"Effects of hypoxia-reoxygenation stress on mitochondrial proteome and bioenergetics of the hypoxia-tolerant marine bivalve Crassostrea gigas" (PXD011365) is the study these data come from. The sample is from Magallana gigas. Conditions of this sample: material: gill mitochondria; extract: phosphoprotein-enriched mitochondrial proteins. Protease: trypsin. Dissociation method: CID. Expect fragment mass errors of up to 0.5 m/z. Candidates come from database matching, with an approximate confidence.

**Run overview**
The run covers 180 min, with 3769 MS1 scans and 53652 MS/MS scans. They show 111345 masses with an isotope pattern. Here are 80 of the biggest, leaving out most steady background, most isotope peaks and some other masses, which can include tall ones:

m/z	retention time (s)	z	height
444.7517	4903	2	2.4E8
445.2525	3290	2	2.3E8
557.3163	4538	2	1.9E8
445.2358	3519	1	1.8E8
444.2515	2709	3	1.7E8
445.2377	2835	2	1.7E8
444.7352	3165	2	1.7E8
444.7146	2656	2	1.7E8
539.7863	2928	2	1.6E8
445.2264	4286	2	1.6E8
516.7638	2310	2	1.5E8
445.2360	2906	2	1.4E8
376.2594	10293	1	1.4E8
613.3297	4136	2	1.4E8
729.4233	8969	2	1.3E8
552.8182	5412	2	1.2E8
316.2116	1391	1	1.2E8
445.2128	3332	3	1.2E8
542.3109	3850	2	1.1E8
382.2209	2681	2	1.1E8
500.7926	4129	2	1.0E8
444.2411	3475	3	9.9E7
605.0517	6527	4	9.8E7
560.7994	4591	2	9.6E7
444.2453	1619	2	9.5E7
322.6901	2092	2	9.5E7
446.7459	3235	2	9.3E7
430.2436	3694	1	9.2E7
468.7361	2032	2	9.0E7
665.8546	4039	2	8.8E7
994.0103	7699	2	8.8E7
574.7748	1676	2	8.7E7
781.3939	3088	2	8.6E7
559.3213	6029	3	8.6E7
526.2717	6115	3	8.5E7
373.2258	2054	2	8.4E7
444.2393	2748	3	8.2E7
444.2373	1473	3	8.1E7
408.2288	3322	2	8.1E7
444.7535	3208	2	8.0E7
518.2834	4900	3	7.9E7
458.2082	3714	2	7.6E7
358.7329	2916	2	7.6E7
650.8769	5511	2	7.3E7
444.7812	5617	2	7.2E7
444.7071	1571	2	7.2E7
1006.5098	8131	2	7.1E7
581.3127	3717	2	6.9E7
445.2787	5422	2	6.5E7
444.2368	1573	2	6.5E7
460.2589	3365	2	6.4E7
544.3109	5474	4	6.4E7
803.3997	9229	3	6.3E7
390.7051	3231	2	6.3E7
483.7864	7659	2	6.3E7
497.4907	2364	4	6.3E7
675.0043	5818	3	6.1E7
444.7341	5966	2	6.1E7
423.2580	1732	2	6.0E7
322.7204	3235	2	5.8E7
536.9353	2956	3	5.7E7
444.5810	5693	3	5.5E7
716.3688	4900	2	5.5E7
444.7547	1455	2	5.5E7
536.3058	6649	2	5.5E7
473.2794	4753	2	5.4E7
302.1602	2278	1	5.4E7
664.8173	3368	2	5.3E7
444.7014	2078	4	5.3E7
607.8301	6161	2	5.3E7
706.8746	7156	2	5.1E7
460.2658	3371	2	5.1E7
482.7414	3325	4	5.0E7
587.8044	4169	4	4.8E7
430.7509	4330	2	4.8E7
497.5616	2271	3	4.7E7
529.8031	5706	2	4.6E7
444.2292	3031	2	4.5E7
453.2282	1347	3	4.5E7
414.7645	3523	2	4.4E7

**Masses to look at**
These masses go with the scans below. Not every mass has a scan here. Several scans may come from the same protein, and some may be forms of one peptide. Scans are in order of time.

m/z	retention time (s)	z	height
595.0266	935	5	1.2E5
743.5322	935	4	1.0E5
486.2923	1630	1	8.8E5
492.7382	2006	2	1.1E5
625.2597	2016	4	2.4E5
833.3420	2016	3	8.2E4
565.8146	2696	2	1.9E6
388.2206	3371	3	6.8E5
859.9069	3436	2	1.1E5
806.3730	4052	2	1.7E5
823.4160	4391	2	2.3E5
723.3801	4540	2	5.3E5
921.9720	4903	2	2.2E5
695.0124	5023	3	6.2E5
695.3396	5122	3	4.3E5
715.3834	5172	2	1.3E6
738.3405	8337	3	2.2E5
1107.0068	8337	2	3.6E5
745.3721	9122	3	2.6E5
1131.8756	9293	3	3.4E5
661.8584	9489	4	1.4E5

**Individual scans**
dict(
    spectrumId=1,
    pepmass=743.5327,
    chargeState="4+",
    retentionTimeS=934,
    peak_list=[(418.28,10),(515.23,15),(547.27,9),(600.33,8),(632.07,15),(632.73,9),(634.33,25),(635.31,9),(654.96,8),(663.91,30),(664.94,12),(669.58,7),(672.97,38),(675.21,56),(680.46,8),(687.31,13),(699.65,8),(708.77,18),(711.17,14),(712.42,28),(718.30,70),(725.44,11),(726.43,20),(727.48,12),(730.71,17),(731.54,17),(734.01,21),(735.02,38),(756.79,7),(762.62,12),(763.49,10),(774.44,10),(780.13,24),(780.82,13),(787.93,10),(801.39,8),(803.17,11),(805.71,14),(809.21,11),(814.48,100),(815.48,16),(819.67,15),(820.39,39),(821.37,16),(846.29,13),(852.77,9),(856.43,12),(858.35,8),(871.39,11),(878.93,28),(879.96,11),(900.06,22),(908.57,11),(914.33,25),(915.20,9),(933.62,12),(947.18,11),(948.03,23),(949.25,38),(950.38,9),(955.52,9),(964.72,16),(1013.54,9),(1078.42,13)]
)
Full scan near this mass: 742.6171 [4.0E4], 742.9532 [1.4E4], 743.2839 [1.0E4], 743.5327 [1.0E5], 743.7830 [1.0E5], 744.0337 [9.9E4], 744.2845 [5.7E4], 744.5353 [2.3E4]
Putative peptide: RQDDGDNNEESHDDEHEEGESEGEGR
Conf.: 0.99
Other candidates: none found
Annotated peaks:
ion	m/z
y4	418.28
b4	515.23
y5	547.27
y6	634.33
y6 iso1	635.31
y12 2+	672.97
b17 3+	675.21
b6	687.31
b12 2+	699.65
b18 3+	718.30
b13 2+	756.79
y14 2+	787.93
b7	801.39
b14 2+	814.48
y8	820.39
y8 iso1	821.37
y15 2+	856.43
y23 3+	858.35
b15 2+	878.93
y16 2+	900.06
y9	949.25
y9 iso1	950.38
y17 2+	964.72
y10	1078.42

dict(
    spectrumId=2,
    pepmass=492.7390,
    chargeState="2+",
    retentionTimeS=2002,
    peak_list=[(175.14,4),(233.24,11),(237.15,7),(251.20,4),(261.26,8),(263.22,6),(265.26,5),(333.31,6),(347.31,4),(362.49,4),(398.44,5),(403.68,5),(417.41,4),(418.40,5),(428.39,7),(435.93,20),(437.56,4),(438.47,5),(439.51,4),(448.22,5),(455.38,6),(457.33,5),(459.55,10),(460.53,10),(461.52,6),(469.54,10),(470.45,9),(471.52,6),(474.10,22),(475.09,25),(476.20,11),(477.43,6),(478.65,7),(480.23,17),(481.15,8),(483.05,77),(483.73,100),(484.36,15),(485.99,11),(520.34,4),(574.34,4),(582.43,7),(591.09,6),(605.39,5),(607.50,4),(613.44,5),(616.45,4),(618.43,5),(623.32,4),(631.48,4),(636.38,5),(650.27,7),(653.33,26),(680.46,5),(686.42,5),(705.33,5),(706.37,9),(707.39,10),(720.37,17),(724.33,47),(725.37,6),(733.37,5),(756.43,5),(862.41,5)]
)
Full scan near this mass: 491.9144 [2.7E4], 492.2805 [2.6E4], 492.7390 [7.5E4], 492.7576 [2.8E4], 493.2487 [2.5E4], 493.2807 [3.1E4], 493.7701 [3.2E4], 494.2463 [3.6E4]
Putative peptide: FLTM(+15.99)EAEK
Conf.: 0.95
Other candidates: none found
Annotated peaks:
ion	m/z
a2	233.24
b2	261.26
y3	347.31
parent-H2O 2+	483.73
y5	623.32
y6-H2O	706.37
y6-NH3	707.39
y6	724.33
y6 iso1	725.37

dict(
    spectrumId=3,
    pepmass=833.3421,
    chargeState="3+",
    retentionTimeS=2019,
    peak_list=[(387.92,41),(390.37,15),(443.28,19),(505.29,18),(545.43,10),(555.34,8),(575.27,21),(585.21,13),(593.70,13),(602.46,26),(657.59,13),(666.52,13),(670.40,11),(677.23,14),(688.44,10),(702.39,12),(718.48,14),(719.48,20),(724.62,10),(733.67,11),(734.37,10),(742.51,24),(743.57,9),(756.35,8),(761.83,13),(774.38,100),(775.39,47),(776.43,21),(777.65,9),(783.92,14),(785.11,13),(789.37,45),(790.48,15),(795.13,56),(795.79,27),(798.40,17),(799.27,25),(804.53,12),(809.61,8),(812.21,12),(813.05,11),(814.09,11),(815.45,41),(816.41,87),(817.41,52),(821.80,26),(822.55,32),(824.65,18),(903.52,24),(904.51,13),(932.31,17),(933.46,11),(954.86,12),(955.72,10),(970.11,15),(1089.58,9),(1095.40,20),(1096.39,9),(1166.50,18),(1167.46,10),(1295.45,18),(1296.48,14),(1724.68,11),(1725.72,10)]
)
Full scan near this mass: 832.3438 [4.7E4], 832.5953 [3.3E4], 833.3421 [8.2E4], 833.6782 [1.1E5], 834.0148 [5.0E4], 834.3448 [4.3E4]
Putative peptide: DTEEDRGEYAENGEEPGDDKSR
Conf.: 0.99
Other candidates: none found
Annotated peaks:
ion	m/z
y7 2+	387.92
y3	390.37
y4	505.29
y10 2+	545.43
y16 3+	585.21
y11 2+	602.46
y6	677.23
y13 2+	702.39
b13 2+	733.67
y7-H2O	756.35
y7	774.38
y7 iso1	775.39
y14 2+	783.92
y21 3+	795.13
b14 2+	798.40
y8	903.52
y8 iso1	904.51
b8	932.31
b8 iso1	933.46
y17 2+	954.86
y10	1089.58
b9	1095.40
b9 iso1	1096.39
b10	1166.50
b10 iso1	1167.46
b11	1295.45
b11 iso1	1296.48
b15	1724.68
b15 iso1	1725.72

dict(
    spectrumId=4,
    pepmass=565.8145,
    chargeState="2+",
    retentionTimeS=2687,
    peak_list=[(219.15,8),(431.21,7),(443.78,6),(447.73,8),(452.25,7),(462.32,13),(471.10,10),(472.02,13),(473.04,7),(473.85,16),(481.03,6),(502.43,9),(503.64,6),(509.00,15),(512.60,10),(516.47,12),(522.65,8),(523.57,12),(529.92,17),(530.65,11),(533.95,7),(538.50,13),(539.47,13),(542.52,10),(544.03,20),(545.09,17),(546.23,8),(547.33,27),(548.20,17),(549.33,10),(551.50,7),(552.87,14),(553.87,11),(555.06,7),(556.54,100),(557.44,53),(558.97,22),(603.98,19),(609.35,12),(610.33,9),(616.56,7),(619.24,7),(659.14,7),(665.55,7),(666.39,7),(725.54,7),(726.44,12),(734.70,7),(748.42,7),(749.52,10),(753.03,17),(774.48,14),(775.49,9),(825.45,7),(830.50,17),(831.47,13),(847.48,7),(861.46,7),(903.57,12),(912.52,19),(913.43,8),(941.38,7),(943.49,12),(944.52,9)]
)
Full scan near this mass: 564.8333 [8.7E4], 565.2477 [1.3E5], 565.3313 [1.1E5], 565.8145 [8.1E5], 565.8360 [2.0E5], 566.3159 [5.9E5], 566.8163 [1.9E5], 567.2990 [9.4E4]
Putative peptide: not identified

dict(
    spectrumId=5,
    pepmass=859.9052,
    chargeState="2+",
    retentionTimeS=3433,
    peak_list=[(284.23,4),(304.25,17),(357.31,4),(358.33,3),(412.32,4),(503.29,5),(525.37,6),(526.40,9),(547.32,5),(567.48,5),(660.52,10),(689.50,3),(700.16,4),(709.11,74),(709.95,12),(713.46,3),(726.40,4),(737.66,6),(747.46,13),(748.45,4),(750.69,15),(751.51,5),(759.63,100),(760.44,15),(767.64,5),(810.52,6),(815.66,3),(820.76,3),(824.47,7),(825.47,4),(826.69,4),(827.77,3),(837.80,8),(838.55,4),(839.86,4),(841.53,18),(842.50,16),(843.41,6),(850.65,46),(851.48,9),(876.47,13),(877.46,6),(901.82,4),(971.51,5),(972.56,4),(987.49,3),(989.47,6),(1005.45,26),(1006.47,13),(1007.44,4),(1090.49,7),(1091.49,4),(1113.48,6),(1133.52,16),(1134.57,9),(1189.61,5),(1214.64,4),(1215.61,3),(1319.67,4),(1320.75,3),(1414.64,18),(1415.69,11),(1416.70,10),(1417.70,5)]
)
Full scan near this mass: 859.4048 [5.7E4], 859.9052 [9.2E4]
Putative peptide: AETPWKEESIQDER as its M+1 isotope
Conf.: 0.99
Other candidates: none found
Annotated peaks:
ion	m/z
b3-H2O	284.23
y2	304.25
y8 2+	503.29
y4	547.32
y5 or y10 2+	660.52
y11 2+	709.11
b6	713.46
y6	747.46
y6 iso1	748.45
y12-H2O 2+	750.69
y12 2+	759.63
b7-H2O	824.47
b7	842.50
b7 iso1	843.41
parent-H2O 2+	850.65
y7	876.47
y7 iso1	877.46
b8	971.51
y8-H2O	987.49
y8	1005.45
y8 iso1	1006.47
y9	1133.52
y9 iso1	1134.57
y10	1319.67
y10 iso1	1320.75
b12	1414.64
b12 iso1	1415.69
y11	1416.70
y11 iso1	1417.70

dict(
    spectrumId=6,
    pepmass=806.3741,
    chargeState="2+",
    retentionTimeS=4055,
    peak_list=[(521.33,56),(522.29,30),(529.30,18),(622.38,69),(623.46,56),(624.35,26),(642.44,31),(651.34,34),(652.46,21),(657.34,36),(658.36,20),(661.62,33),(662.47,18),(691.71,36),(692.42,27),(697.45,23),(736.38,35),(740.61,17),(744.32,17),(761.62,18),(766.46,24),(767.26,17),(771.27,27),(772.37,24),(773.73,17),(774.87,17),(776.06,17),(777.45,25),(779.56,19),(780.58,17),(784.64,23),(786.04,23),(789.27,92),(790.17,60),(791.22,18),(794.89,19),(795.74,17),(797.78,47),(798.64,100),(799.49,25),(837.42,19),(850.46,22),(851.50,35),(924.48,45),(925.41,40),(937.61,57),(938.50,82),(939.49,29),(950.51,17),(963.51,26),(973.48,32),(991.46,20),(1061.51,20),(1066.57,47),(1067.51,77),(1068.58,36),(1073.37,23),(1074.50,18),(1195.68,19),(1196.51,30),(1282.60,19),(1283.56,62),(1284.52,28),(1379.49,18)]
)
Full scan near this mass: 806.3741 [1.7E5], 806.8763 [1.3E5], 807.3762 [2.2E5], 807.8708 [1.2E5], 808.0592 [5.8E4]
Putative peptide: ETVSEESDITC(+71.04)LSK
Conf.: 0.70
Other candidates: none found
Annotated peaks:
ion	m/z
y4	521.33
y5	622.38
b6-H2O	657.34
b6-H2O iso1	658.36
y12 2+	691.71
b7-H2O	744.32
parent-H2O 2+	797.78
y7	850.46
y8	937.61
y9	1066.57
b10-H2O	1073.37
b10-H2O iso1	1074.50
y10	1195.68
y11	1282.60

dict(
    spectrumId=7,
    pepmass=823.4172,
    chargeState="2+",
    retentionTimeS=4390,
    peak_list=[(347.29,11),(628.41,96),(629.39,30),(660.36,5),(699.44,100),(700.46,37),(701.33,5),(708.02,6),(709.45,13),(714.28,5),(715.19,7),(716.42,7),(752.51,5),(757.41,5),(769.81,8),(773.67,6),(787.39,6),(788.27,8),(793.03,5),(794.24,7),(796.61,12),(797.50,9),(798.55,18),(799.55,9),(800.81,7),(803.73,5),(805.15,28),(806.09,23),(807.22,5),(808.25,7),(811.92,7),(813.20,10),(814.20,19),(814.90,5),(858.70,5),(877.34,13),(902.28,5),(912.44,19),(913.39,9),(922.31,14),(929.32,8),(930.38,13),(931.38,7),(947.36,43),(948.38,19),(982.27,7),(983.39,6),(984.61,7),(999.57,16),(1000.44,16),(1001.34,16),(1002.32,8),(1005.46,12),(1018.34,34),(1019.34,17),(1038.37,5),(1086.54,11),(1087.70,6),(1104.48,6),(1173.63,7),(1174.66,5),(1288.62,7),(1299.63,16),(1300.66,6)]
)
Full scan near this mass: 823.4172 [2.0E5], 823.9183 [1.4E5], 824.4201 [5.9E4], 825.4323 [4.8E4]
Putative peptide: VEEDSSSNVAPALSLK
Conf.: 0.99
Other candidates: none found
Annotated peaks:
ion	m/z
y3	347.29
y6	628.41
y6 iso1	629.39
y7	699.44
y7 iso1	700.46
y14 2+	709.45
y8	798.55
y8 iso1	799.55
y9	912.44
y9 iso1	913.39
b9-H2O	929.32
b9-NH3	930.38
b9-NH3 iso1	931.38
b9	947.36
b9 iso1	948.38
y10	999.57
b10	1018.34
b10 iso1	1019.34
y11	1086.54
y11 iso1	1087.70
y12	1173.63
y12 iso1	1174.66
y13	1288.62
b13	1299.63
b13 iso1	1300.66

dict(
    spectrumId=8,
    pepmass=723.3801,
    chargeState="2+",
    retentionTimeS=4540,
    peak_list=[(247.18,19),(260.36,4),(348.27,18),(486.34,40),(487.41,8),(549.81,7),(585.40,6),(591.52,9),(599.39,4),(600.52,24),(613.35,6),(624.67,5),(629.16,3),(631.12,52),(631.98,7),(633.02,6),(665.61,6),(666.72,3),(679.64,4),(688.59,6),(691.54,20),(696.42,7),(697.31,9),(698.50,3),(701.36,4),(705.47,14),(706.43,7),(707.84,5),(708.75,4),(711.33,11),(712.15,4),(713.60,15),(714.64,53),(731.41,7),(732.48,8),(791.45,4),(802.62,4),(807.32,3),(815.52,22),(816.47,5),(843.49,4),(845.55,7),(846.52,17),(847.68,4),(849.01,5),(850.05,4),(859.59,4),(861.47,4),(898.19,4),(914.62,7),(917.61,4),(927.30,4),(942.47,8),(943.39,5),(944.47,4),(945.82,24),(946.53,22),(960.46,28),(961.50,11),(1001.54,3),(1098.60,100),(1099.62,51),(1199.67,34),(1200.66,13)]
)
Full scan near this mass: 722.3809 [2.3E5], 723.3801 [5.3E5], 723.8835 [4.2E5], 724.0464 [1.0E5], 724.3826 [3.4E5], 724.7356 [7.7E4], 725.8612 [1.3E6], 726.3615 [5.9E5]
Putative peptide: M(+15.99)VTPSVTEVPELK
Conf.: 0.99
Other candidates: none found
Annotated peaks:
ion	m/z
b2	247.18
y2	260.36
b3	348.27
y4	486.34
y4 iso1	487.41
y10 2+	549.81
y5	585.40
y11-H2O 2+	591.52
y11 2+	600.52
b6-H2O	613.35
b6	631.12
b6 iso1	631.98
y6-H2O	696.42
y6-NH3	697.31
y6-NH3 iso1	698.50
b7	732.48
y7	815.52
y7 iso1	816.47
b8-H2O	843.49
b8	861.47
y8	914.62
b9-H2O	942.47
b9-H2O iso1	943.39
b9	960.46
b9 iso1	961.50
y9	1001.54
y10	1098.60
y10 iso1	1099.62
y11	1199.67
y11 iso1	1200.66

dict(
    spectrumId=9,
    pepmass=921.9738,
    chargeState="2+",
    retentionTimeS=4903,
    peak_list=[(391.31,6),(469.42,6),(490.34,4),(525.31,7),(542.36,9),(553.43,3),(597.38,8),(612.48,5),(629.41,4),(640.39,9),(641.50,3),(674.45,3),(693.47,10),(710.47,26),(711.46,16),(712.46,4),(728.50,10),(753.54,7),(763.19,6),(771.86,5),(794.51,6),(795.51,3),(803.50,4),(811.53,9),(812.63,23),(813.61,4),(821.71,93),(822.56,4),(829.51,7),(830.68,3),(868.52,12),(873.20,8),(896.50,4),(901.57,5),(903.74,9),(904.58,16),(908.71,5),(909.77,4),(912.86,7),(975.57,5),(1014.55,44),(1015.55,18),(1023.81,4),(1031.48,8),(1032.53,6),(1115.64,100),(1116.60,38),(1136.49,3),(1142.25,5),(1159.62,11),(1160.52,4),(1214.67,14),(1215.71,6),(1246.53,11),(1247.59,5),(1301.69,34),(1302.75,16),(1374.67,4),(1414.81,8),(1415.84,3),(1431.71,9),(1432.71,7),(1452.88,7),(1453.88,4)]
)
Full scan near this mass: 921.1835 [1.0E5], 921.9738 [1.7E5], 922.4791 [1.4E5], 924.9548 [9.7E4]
Putative peptide: SNVQLSVTPNEALVDEK
Conf.: 0.99
Other candidates: none found
Annotated peaks:
ion	m/z
y3	391.31
y4	490.34
b5-NH3	525.31
b5	542.36
b6-NH3	612.48
b6	629.41
y6	674.45
b7-H2O	710.47
b7	728.50
y7	803.50
b8-H2O	811.53
y15-H2O 2+	812.63
y15 2+	821.71
b8	829.51
b8 iso1	830.68
y9	1014.55
y9 iso1	1015.55
y10	1115.64
y10 iso1	1116.60
y11	1214.67
y11 iso1	1215.71
y12	1301.69
y12 iso1	1302.75
y13	1414.81
y13 iso1	1415.84
b14	1452.88
b14 iso1	1453.88

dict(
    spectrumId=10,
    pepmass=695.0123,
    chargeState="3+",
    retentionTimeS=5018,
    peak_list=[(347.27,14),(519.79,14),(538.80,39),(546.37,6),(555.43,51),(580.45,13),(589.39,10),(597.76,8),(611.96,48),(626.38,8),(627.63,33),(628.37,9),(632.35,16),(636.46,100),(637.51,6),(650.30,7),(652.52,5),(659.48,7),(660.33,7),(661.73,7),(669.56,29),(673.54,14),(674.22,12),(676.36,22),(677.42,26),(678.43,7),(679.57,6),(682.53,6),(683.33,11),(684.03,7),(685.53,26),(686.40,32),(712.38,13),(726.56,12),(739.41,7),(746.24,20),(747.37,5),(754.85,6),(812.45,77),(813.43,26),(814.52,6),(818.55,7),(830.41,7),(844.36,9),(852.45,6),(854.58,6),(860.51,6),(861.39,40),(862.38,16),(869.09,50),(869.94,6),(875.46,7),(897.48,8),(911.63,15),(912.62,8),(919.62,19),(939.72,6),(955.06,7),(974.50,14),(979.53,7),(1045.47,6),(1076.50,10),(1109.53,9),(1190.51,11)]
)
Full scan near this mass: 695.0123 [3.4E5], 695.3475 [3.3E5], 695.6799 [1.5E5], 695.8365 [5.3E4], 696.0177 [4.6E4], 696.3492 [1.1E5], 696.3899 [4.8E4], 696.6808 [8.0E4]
Putative peptide: ARPMADGLPEAIDNGDITAR
Conf.: 0.99
Other candidates: none found
Annotated peaks:
ion	m/z
y3	347.27
b10 2+	519.79
b11-H2O 2+	546.37
b11 2+	555.43
b12 2+	611.96
y6	632.35
y12 2+	636.46
b13-H2O 2+	660.33
b13 2+	669.56
y14-H2O 2+	712.38
b14 2+	726.56
b15 2+	754.85
b8 or b16 2+	812.45
y8-NH3	844.36
y8	861.39
y8 iso1	862.38
b17 2+	869.09
b18 2+ or y18-H2O 2+	919.62
b19 2+	955.06
y9	974.50
y10	1045.47
b11	1109.53

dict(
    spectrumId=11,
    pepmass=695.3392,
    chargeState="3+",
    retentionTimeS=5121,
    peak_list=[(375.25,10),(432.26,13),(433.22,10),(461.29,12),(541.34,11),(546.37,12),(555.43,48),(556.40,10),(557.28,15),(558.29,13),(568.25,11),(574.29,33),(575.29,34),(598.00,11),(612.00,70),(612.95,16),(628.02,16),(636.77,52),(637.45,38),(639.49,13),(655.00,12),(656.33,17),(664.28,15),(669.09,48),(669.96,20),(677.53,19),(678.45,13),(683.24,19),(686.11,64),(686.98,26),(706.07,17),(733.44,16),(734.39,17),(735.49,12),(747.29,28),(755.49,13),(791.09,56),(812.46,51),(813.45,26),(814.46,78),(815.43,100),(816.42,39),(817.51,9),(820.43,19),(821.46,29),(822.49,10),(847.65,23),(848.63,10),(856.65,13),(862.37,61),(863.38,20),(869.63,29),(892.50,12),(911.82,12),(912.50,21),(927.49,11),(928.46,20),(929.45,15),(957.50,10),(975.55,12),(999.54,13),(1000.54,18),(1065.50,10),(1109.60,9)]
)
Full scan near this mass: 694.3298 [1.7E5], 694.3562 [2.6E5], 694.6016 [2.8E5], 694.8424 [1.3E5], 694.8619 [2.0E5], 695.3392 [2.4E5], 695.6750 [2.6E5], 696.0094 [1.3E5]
Relative to scan 10, this peptide measures about 0.98 Da heavier. Recurring here: that scan's b11, b11 2+, b12 2+, b13 2+ and y12 2+.
Putative peptide: ARPMADGLPEAIDN(+0.98)GDITAR
Conf.: 0.85
Other candidates: none found
Annotated peaks:
ion	m/z
b11 2+	555.43
y5-H2O	557.28
y5	575.29
b12 2+	612.00
y12 2+	636.77
b13 2+	669.09
y7	747.29
b15 2+	755.49
b8	812.46
b8 iso1	813.45
y8	862.37
y8 iso1	863.38
b17 2+	869.63
y9	975.55
b11	1109.60

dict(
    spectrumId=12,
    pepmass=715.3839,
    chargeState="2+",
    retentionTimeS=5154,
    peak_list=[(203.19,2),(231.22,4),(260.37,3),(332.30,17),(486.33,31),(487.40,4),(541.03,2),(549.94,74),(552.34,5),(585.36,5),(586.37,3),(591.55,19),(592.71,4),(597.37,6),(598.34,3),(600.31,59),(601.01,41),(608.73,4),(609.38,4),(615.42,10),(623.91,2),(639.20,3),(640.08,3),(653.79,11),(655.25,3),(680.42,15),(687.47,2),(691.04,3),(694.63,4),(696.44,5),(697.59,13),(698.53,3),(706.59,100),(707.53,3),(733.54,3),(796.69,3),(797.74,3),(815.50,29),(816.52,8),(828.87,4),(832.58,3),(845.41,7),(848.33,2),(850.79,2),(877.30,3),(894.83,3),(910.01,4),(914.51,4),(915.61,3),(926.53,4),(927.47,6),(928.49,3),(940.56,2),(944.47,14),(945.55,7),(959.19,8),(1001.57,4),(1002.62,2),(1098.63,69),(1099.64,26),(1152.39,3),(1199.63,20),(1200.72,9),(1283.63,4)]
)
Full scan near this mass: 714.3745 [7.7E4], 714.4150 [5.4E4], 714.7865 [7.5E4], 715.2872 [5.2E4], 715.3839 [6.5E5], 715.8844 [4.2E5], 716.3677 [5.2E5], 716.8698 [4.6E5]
Relative to scan 8, this peptide measures about 15.99 Da lighter. Recurring here: that scan's y5, y7, y8, y9, y10, y10 2+, y11 and y11 2+. Moved by the same mass: that scan's b2 to 231.22, b3 to 332.30, b6 to 615.42, b8 to 845.41, b9 to 944.47.
Putative peptide: MVTPSVTEVPELK
Conf.: 0.99
Other candidates: none found
Annotated peaks:
ion	m/z
a2	203.19
b2	231.22
b3	332.30
y4	486.33
y4 iso1	487.40
y10 2+	549.94
y5	585.36
y11-H2O 2+	591.55
b6-H2O	597.37
b6-H2O iso1	598.34
y11 2+	600.31
b6	615.42
y6-H2O	696.44
parent-H2O 2+	706.59
y7	815.50
y7 iso1	816.52
b8	845.41
y8	914.51
b9-H2O	926.53
b9	944.47
b9 iso1	945.55
y9	1001.57
y9 iso1	1002.62
y10	1098.63
y10 iso1	1099.64
y11	1199.63
y11 iso1	1200.72
b12	1283.63

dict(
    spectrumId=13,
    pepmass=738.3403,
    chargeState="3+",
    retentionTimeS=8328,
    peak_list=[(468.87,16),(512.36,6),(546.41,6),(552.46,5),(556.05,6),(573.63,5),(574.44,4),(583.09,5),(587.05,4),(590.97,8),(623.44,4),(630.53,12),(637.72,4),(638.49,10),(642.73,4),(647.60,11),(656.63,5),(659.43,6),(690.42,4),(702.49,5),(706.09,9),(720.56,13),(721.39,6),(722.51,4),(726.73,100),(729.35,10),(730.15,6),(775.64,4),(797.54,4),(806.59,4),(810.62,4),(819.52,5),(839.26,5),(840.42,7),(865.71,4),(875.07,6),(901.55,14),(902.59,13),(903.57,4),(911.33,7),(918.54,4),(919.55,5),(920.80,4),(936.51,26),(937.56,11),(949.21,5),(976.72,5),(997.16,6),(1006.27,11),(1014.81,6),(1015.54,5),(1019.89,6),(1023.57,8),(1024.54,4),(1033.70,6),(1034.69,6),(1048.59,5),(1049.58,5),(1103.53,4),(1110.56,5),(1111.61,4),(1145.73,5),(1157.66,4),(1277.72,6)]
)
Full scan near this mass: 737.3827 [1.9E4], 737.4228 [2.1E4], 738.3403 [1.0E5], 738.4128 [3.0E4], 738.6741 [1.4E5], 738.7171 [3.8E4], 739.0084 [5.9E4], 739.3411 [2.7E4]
Putative peptide: ALDFENLNDASSPGEFLMDK
Conf.: 0.90
Other candidates: none found
Annotated peaks:
ion	m/z
y8 2+	468.87
y10 2+	556.05
b12-H2O 2+	630.53
b6	690.42
y13 2+	706.09
y15 2+	819.52
y8-H2O	918.54
y8	936.51
y8 iso1	937.56
y9	1023.57
y9 iso1	1024.54
b10	1103.53
y10	1110.56
b12	1277.72

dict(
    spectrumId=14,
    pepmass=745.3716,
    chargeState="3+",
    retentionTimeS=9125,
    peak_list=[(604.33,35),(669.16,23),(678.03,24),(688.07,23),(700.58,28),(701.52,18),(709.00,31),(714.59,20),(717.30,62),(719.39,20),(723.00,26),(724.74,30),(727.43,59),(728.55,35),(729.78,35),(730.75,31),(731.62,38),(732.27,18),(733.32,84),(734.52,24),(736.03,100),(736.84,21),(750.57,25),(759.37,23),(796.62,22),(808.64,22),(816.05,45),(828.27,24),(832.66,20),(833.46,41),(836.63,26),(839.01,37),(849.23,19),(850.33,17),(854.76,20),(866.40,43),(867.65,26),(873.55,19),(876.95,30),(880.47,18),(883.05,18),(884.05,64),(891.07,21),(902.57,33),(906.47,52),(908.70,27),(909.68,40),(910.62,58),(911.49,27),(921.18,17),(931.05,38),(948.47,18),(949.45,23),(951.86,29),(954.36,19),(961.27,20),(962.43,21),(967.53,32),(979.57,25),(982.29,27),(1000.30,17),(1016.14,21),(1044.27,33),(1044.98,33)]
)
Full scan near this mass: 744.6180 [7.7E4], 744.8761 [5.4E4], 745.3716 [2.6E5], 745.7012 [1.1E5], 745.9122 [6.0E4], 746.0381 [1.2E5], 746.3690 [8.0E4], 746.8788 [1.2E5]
Putative peptide: VDVVGDNAPDVWSYLTENIK
Conf.: 0.99
Other candidates: none found
Annotated peaks:
ion	m/z
y5	604.33
b13 2+	678.03
y6	717.30
y12 2+	733.32
b14 2+ or y13-H2O 2+	759.37
b15 2+	816.05
b16 2+	866.40
y7	880.47
y15 2+	883.05
b17 2+	931.05
y17 2+	961.27
y8	967.53
b19 2+	1044.98

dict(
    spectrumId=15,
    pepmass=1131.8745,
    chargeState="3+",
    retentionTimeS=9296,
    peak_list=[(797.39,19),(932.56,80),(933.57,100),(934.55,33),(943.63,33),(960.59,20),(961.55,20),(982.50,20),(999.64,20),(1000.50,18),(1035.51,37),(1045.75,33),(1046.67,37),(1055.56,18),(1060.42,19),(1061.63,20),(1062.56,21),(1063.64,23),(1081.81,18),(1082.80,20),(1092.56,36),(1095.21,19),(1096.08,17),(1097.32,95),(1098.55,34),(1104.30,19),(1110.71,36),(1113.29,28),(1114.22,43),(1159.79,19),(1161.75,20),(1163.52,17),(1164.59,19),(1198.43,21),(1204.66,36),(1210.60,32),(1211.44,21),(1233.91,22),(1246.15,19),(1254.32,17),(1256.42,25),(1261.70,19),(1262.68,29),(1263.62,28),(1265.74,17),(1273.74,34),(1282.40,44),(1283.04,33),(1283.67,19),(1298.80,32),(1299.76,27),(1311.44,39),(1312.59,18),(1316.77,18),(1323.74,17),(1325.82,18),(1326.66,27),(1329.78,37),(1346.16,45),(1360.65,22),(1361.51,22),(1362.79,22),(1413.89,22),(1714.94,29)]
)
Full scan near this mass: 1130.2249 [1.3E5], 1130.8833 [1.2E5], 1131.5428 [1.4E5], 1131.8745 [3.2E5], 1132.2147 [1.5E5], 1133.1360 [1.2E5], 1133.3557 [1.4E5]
Putative peptide: AIIDLESSPNTDNN(+0.98)AMQALALLDNATEEFGSK
Conf.: 0.30
Other candidates: AIIDLESSPNTDN(+0.98)NAMQALALLDNATEEFGSK [0.25]; AIIDLESSPN(+0.98)TDNNAMQALALLDNATEEFGSK [0.15]; AIIDLESSPNTDNNAMQ(+0.98)ALALLDNATEEFGSK [0.10]
Annotated peaks (top candidate):
ion	m/z
y7	797.39
y9	982.50
b21 2+	1092.56
y10	1097.32
y11	1210.60
y11 iso1	1211.44
b12	1256.42
y24 2+	1283.04
y12	1323.74
y25 2+	1326.66

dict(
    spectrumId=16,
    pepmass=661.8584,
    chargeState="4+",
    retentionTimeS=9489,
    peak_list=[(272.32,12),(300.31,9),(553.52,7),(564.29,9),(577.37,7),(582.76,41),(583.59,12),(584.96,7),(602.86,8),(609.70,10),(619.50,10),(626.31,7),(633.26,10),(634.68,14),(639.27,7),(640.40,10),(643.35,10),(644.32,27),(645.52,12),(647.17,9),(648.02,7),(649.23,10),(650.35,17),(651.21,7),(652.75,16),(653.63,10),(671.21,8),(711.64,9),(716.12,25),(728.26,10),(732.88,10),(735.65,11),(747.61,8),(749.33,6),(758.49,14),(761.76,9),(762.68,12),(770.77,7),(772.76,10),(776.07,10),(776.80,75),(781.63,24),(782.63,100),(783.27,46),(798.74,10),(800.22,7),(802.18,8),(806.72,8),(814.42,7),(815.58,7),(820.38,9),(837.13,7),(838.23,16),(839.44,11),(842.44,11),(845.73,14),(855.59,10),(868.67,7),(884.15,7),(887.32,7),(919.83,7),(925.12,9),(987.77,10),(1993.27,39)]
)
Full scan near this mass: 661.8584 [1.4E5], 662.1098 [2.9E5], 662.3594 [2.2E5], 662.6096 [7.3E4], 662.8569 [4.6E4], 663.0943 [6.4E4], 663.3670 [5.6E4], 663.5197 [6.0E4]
Putative peptide: WLPAGDAMLQMIVIHLPSPVTAQR
Conf.: 0.99
Other candidates: none found
Annotated peaks:
ion	m/z
a2	272.32
b2	300.31
y10 2+	553.52
y15 3+	564.29
b6	640.40
y12-H2O 2+	650.35
y6	671.21
b7	711.64
y13 2+	716.12
y7	758.49
b14-H2O 2+	761.76
b14 2+	770.77
y14-H2O 2+	772.76
y22-H2O 3+	776.80
y14 2+	781.63
y22 3+	782.63
y23 3+	820.38
b8	842.44
y15 2+	845.73
y8	855.59
b18 2+	987.77

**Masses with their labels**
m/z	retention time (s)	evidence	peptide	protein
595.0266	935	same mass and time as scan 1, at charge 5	RQDDGDNNEESHDDEHEEGESEGEGR	Methenyltetrahydrofolate synthase domain-containing protein (A0A8W8N6N5)
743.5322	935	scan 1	RQDDGDNNEESHDDEHEEGESEGEGR	Methenyltetrahydrofolate synthase domain-containing protein (A0A8W8N6N5)
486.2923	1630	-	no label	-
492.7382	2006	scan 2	FLTM(+15.99)EAEK	Methenyltetrahydrofolate synthase domain-containing protein (A0A8W8N6N5)
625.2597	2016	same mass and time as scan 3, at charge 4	DTEEDRGEYAENGEEPGDDKSR	Methenyltetrahydrofolate synthase domain-containing protein (A0A8W8N6N5)
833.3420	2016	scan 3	DTEEDRGEYAENGEEPGDDKSR	Methenyltetrahydrofolate synthase domain-containing protein (A0A8W8N6N5)
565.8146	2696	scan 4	no label	-
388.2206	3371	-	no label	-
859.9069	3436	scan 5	AETPWKEESIQDER as its M+1 isotope	Small integral membrane protein 12 (A0A8W8I8H8)
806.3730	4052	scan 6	ETVSEESDITC(+71.04)LSK (uncertain)	Uncharacterized protein (K1QFW9), if the peptide is right
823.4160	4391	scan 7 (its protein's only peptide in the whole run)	VEEDSSSNVAPALSLK	Uncharacterized protein (K1PXM4) (rests on one peptide)
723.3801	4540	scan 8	M(+15.99)VTPSVTEVPELK	Small integral membrane protein 12 (A0A8W8I8H8)
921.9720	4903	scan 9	SNVQLSVTPNEALVDEK	Uncharacterized protein (A0A8W8IAL1)
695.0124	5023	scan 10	ARPMADGLPEAIDNGDITAR	Uncharacterized protein (K1QFW9)
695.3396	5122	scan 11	ARPMADGLPEAIDN(+0.98)GDITAR	Uncharacterized protein (K1QFW9)
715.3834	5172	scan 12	MVTPSVTEVPELK	Small integral membrane protein 12 (A0A8W8I8H8)
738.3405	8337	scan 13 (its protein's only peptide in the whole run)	ALDFENLNDASSPGEFLMDK	Uncharacterized protein (A0A8W8NUY3) (rests on one peptide)
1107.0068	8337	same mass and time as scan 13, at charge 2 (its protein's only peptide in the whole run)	ALDFENLNDASSPGEFLMDK	Uncharacterized protein (A0A8W8NUY3) (rests on one peptide)
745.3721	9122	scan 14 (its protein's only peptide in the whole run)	VDVVGDNAPDVWSYLTENIK	Glutathione peroxidase (A0A8W8KDI2) (rests on one peptide)
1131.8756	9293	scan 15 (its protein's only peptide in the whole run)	AIIDLESSPNTDNN(+0.98)AMQALALLDNATEEFGSK (only a guess)	Uncharacterized protein (A0A8W8NUY3), if the peptide is right (rests on one peptide)
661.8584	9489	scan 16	WLPAGDAMLQMIVIHLPSPVTAQR	Uncharacterized protein (K1QFW9)

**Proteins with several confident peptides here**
- Scans 1, 2 and 3: 3 peptides of Methenyltetrahydrofolate synthase domain-containing protein (A0A8W8N6N5, Magallana gigas). These scans cover residues 87-94, 319-340 and 357-382 of its 522 residues.
- Scans 5, 8 and 12: 2 peptides of Small integral membrane protein 12 (A0A8W8I8H8, Magallana gigas). These scans cover residues 38-51 and 59-71 of its 95 residues.
- Scans 10, 11 and 16: 2 peptides of Uncharacterized protein (CGI_10017178, K1QFW9, Magallana gigas). These scans cover residues 336-359 and 599-618 of its 851 residues. Scan 6 may belong here too.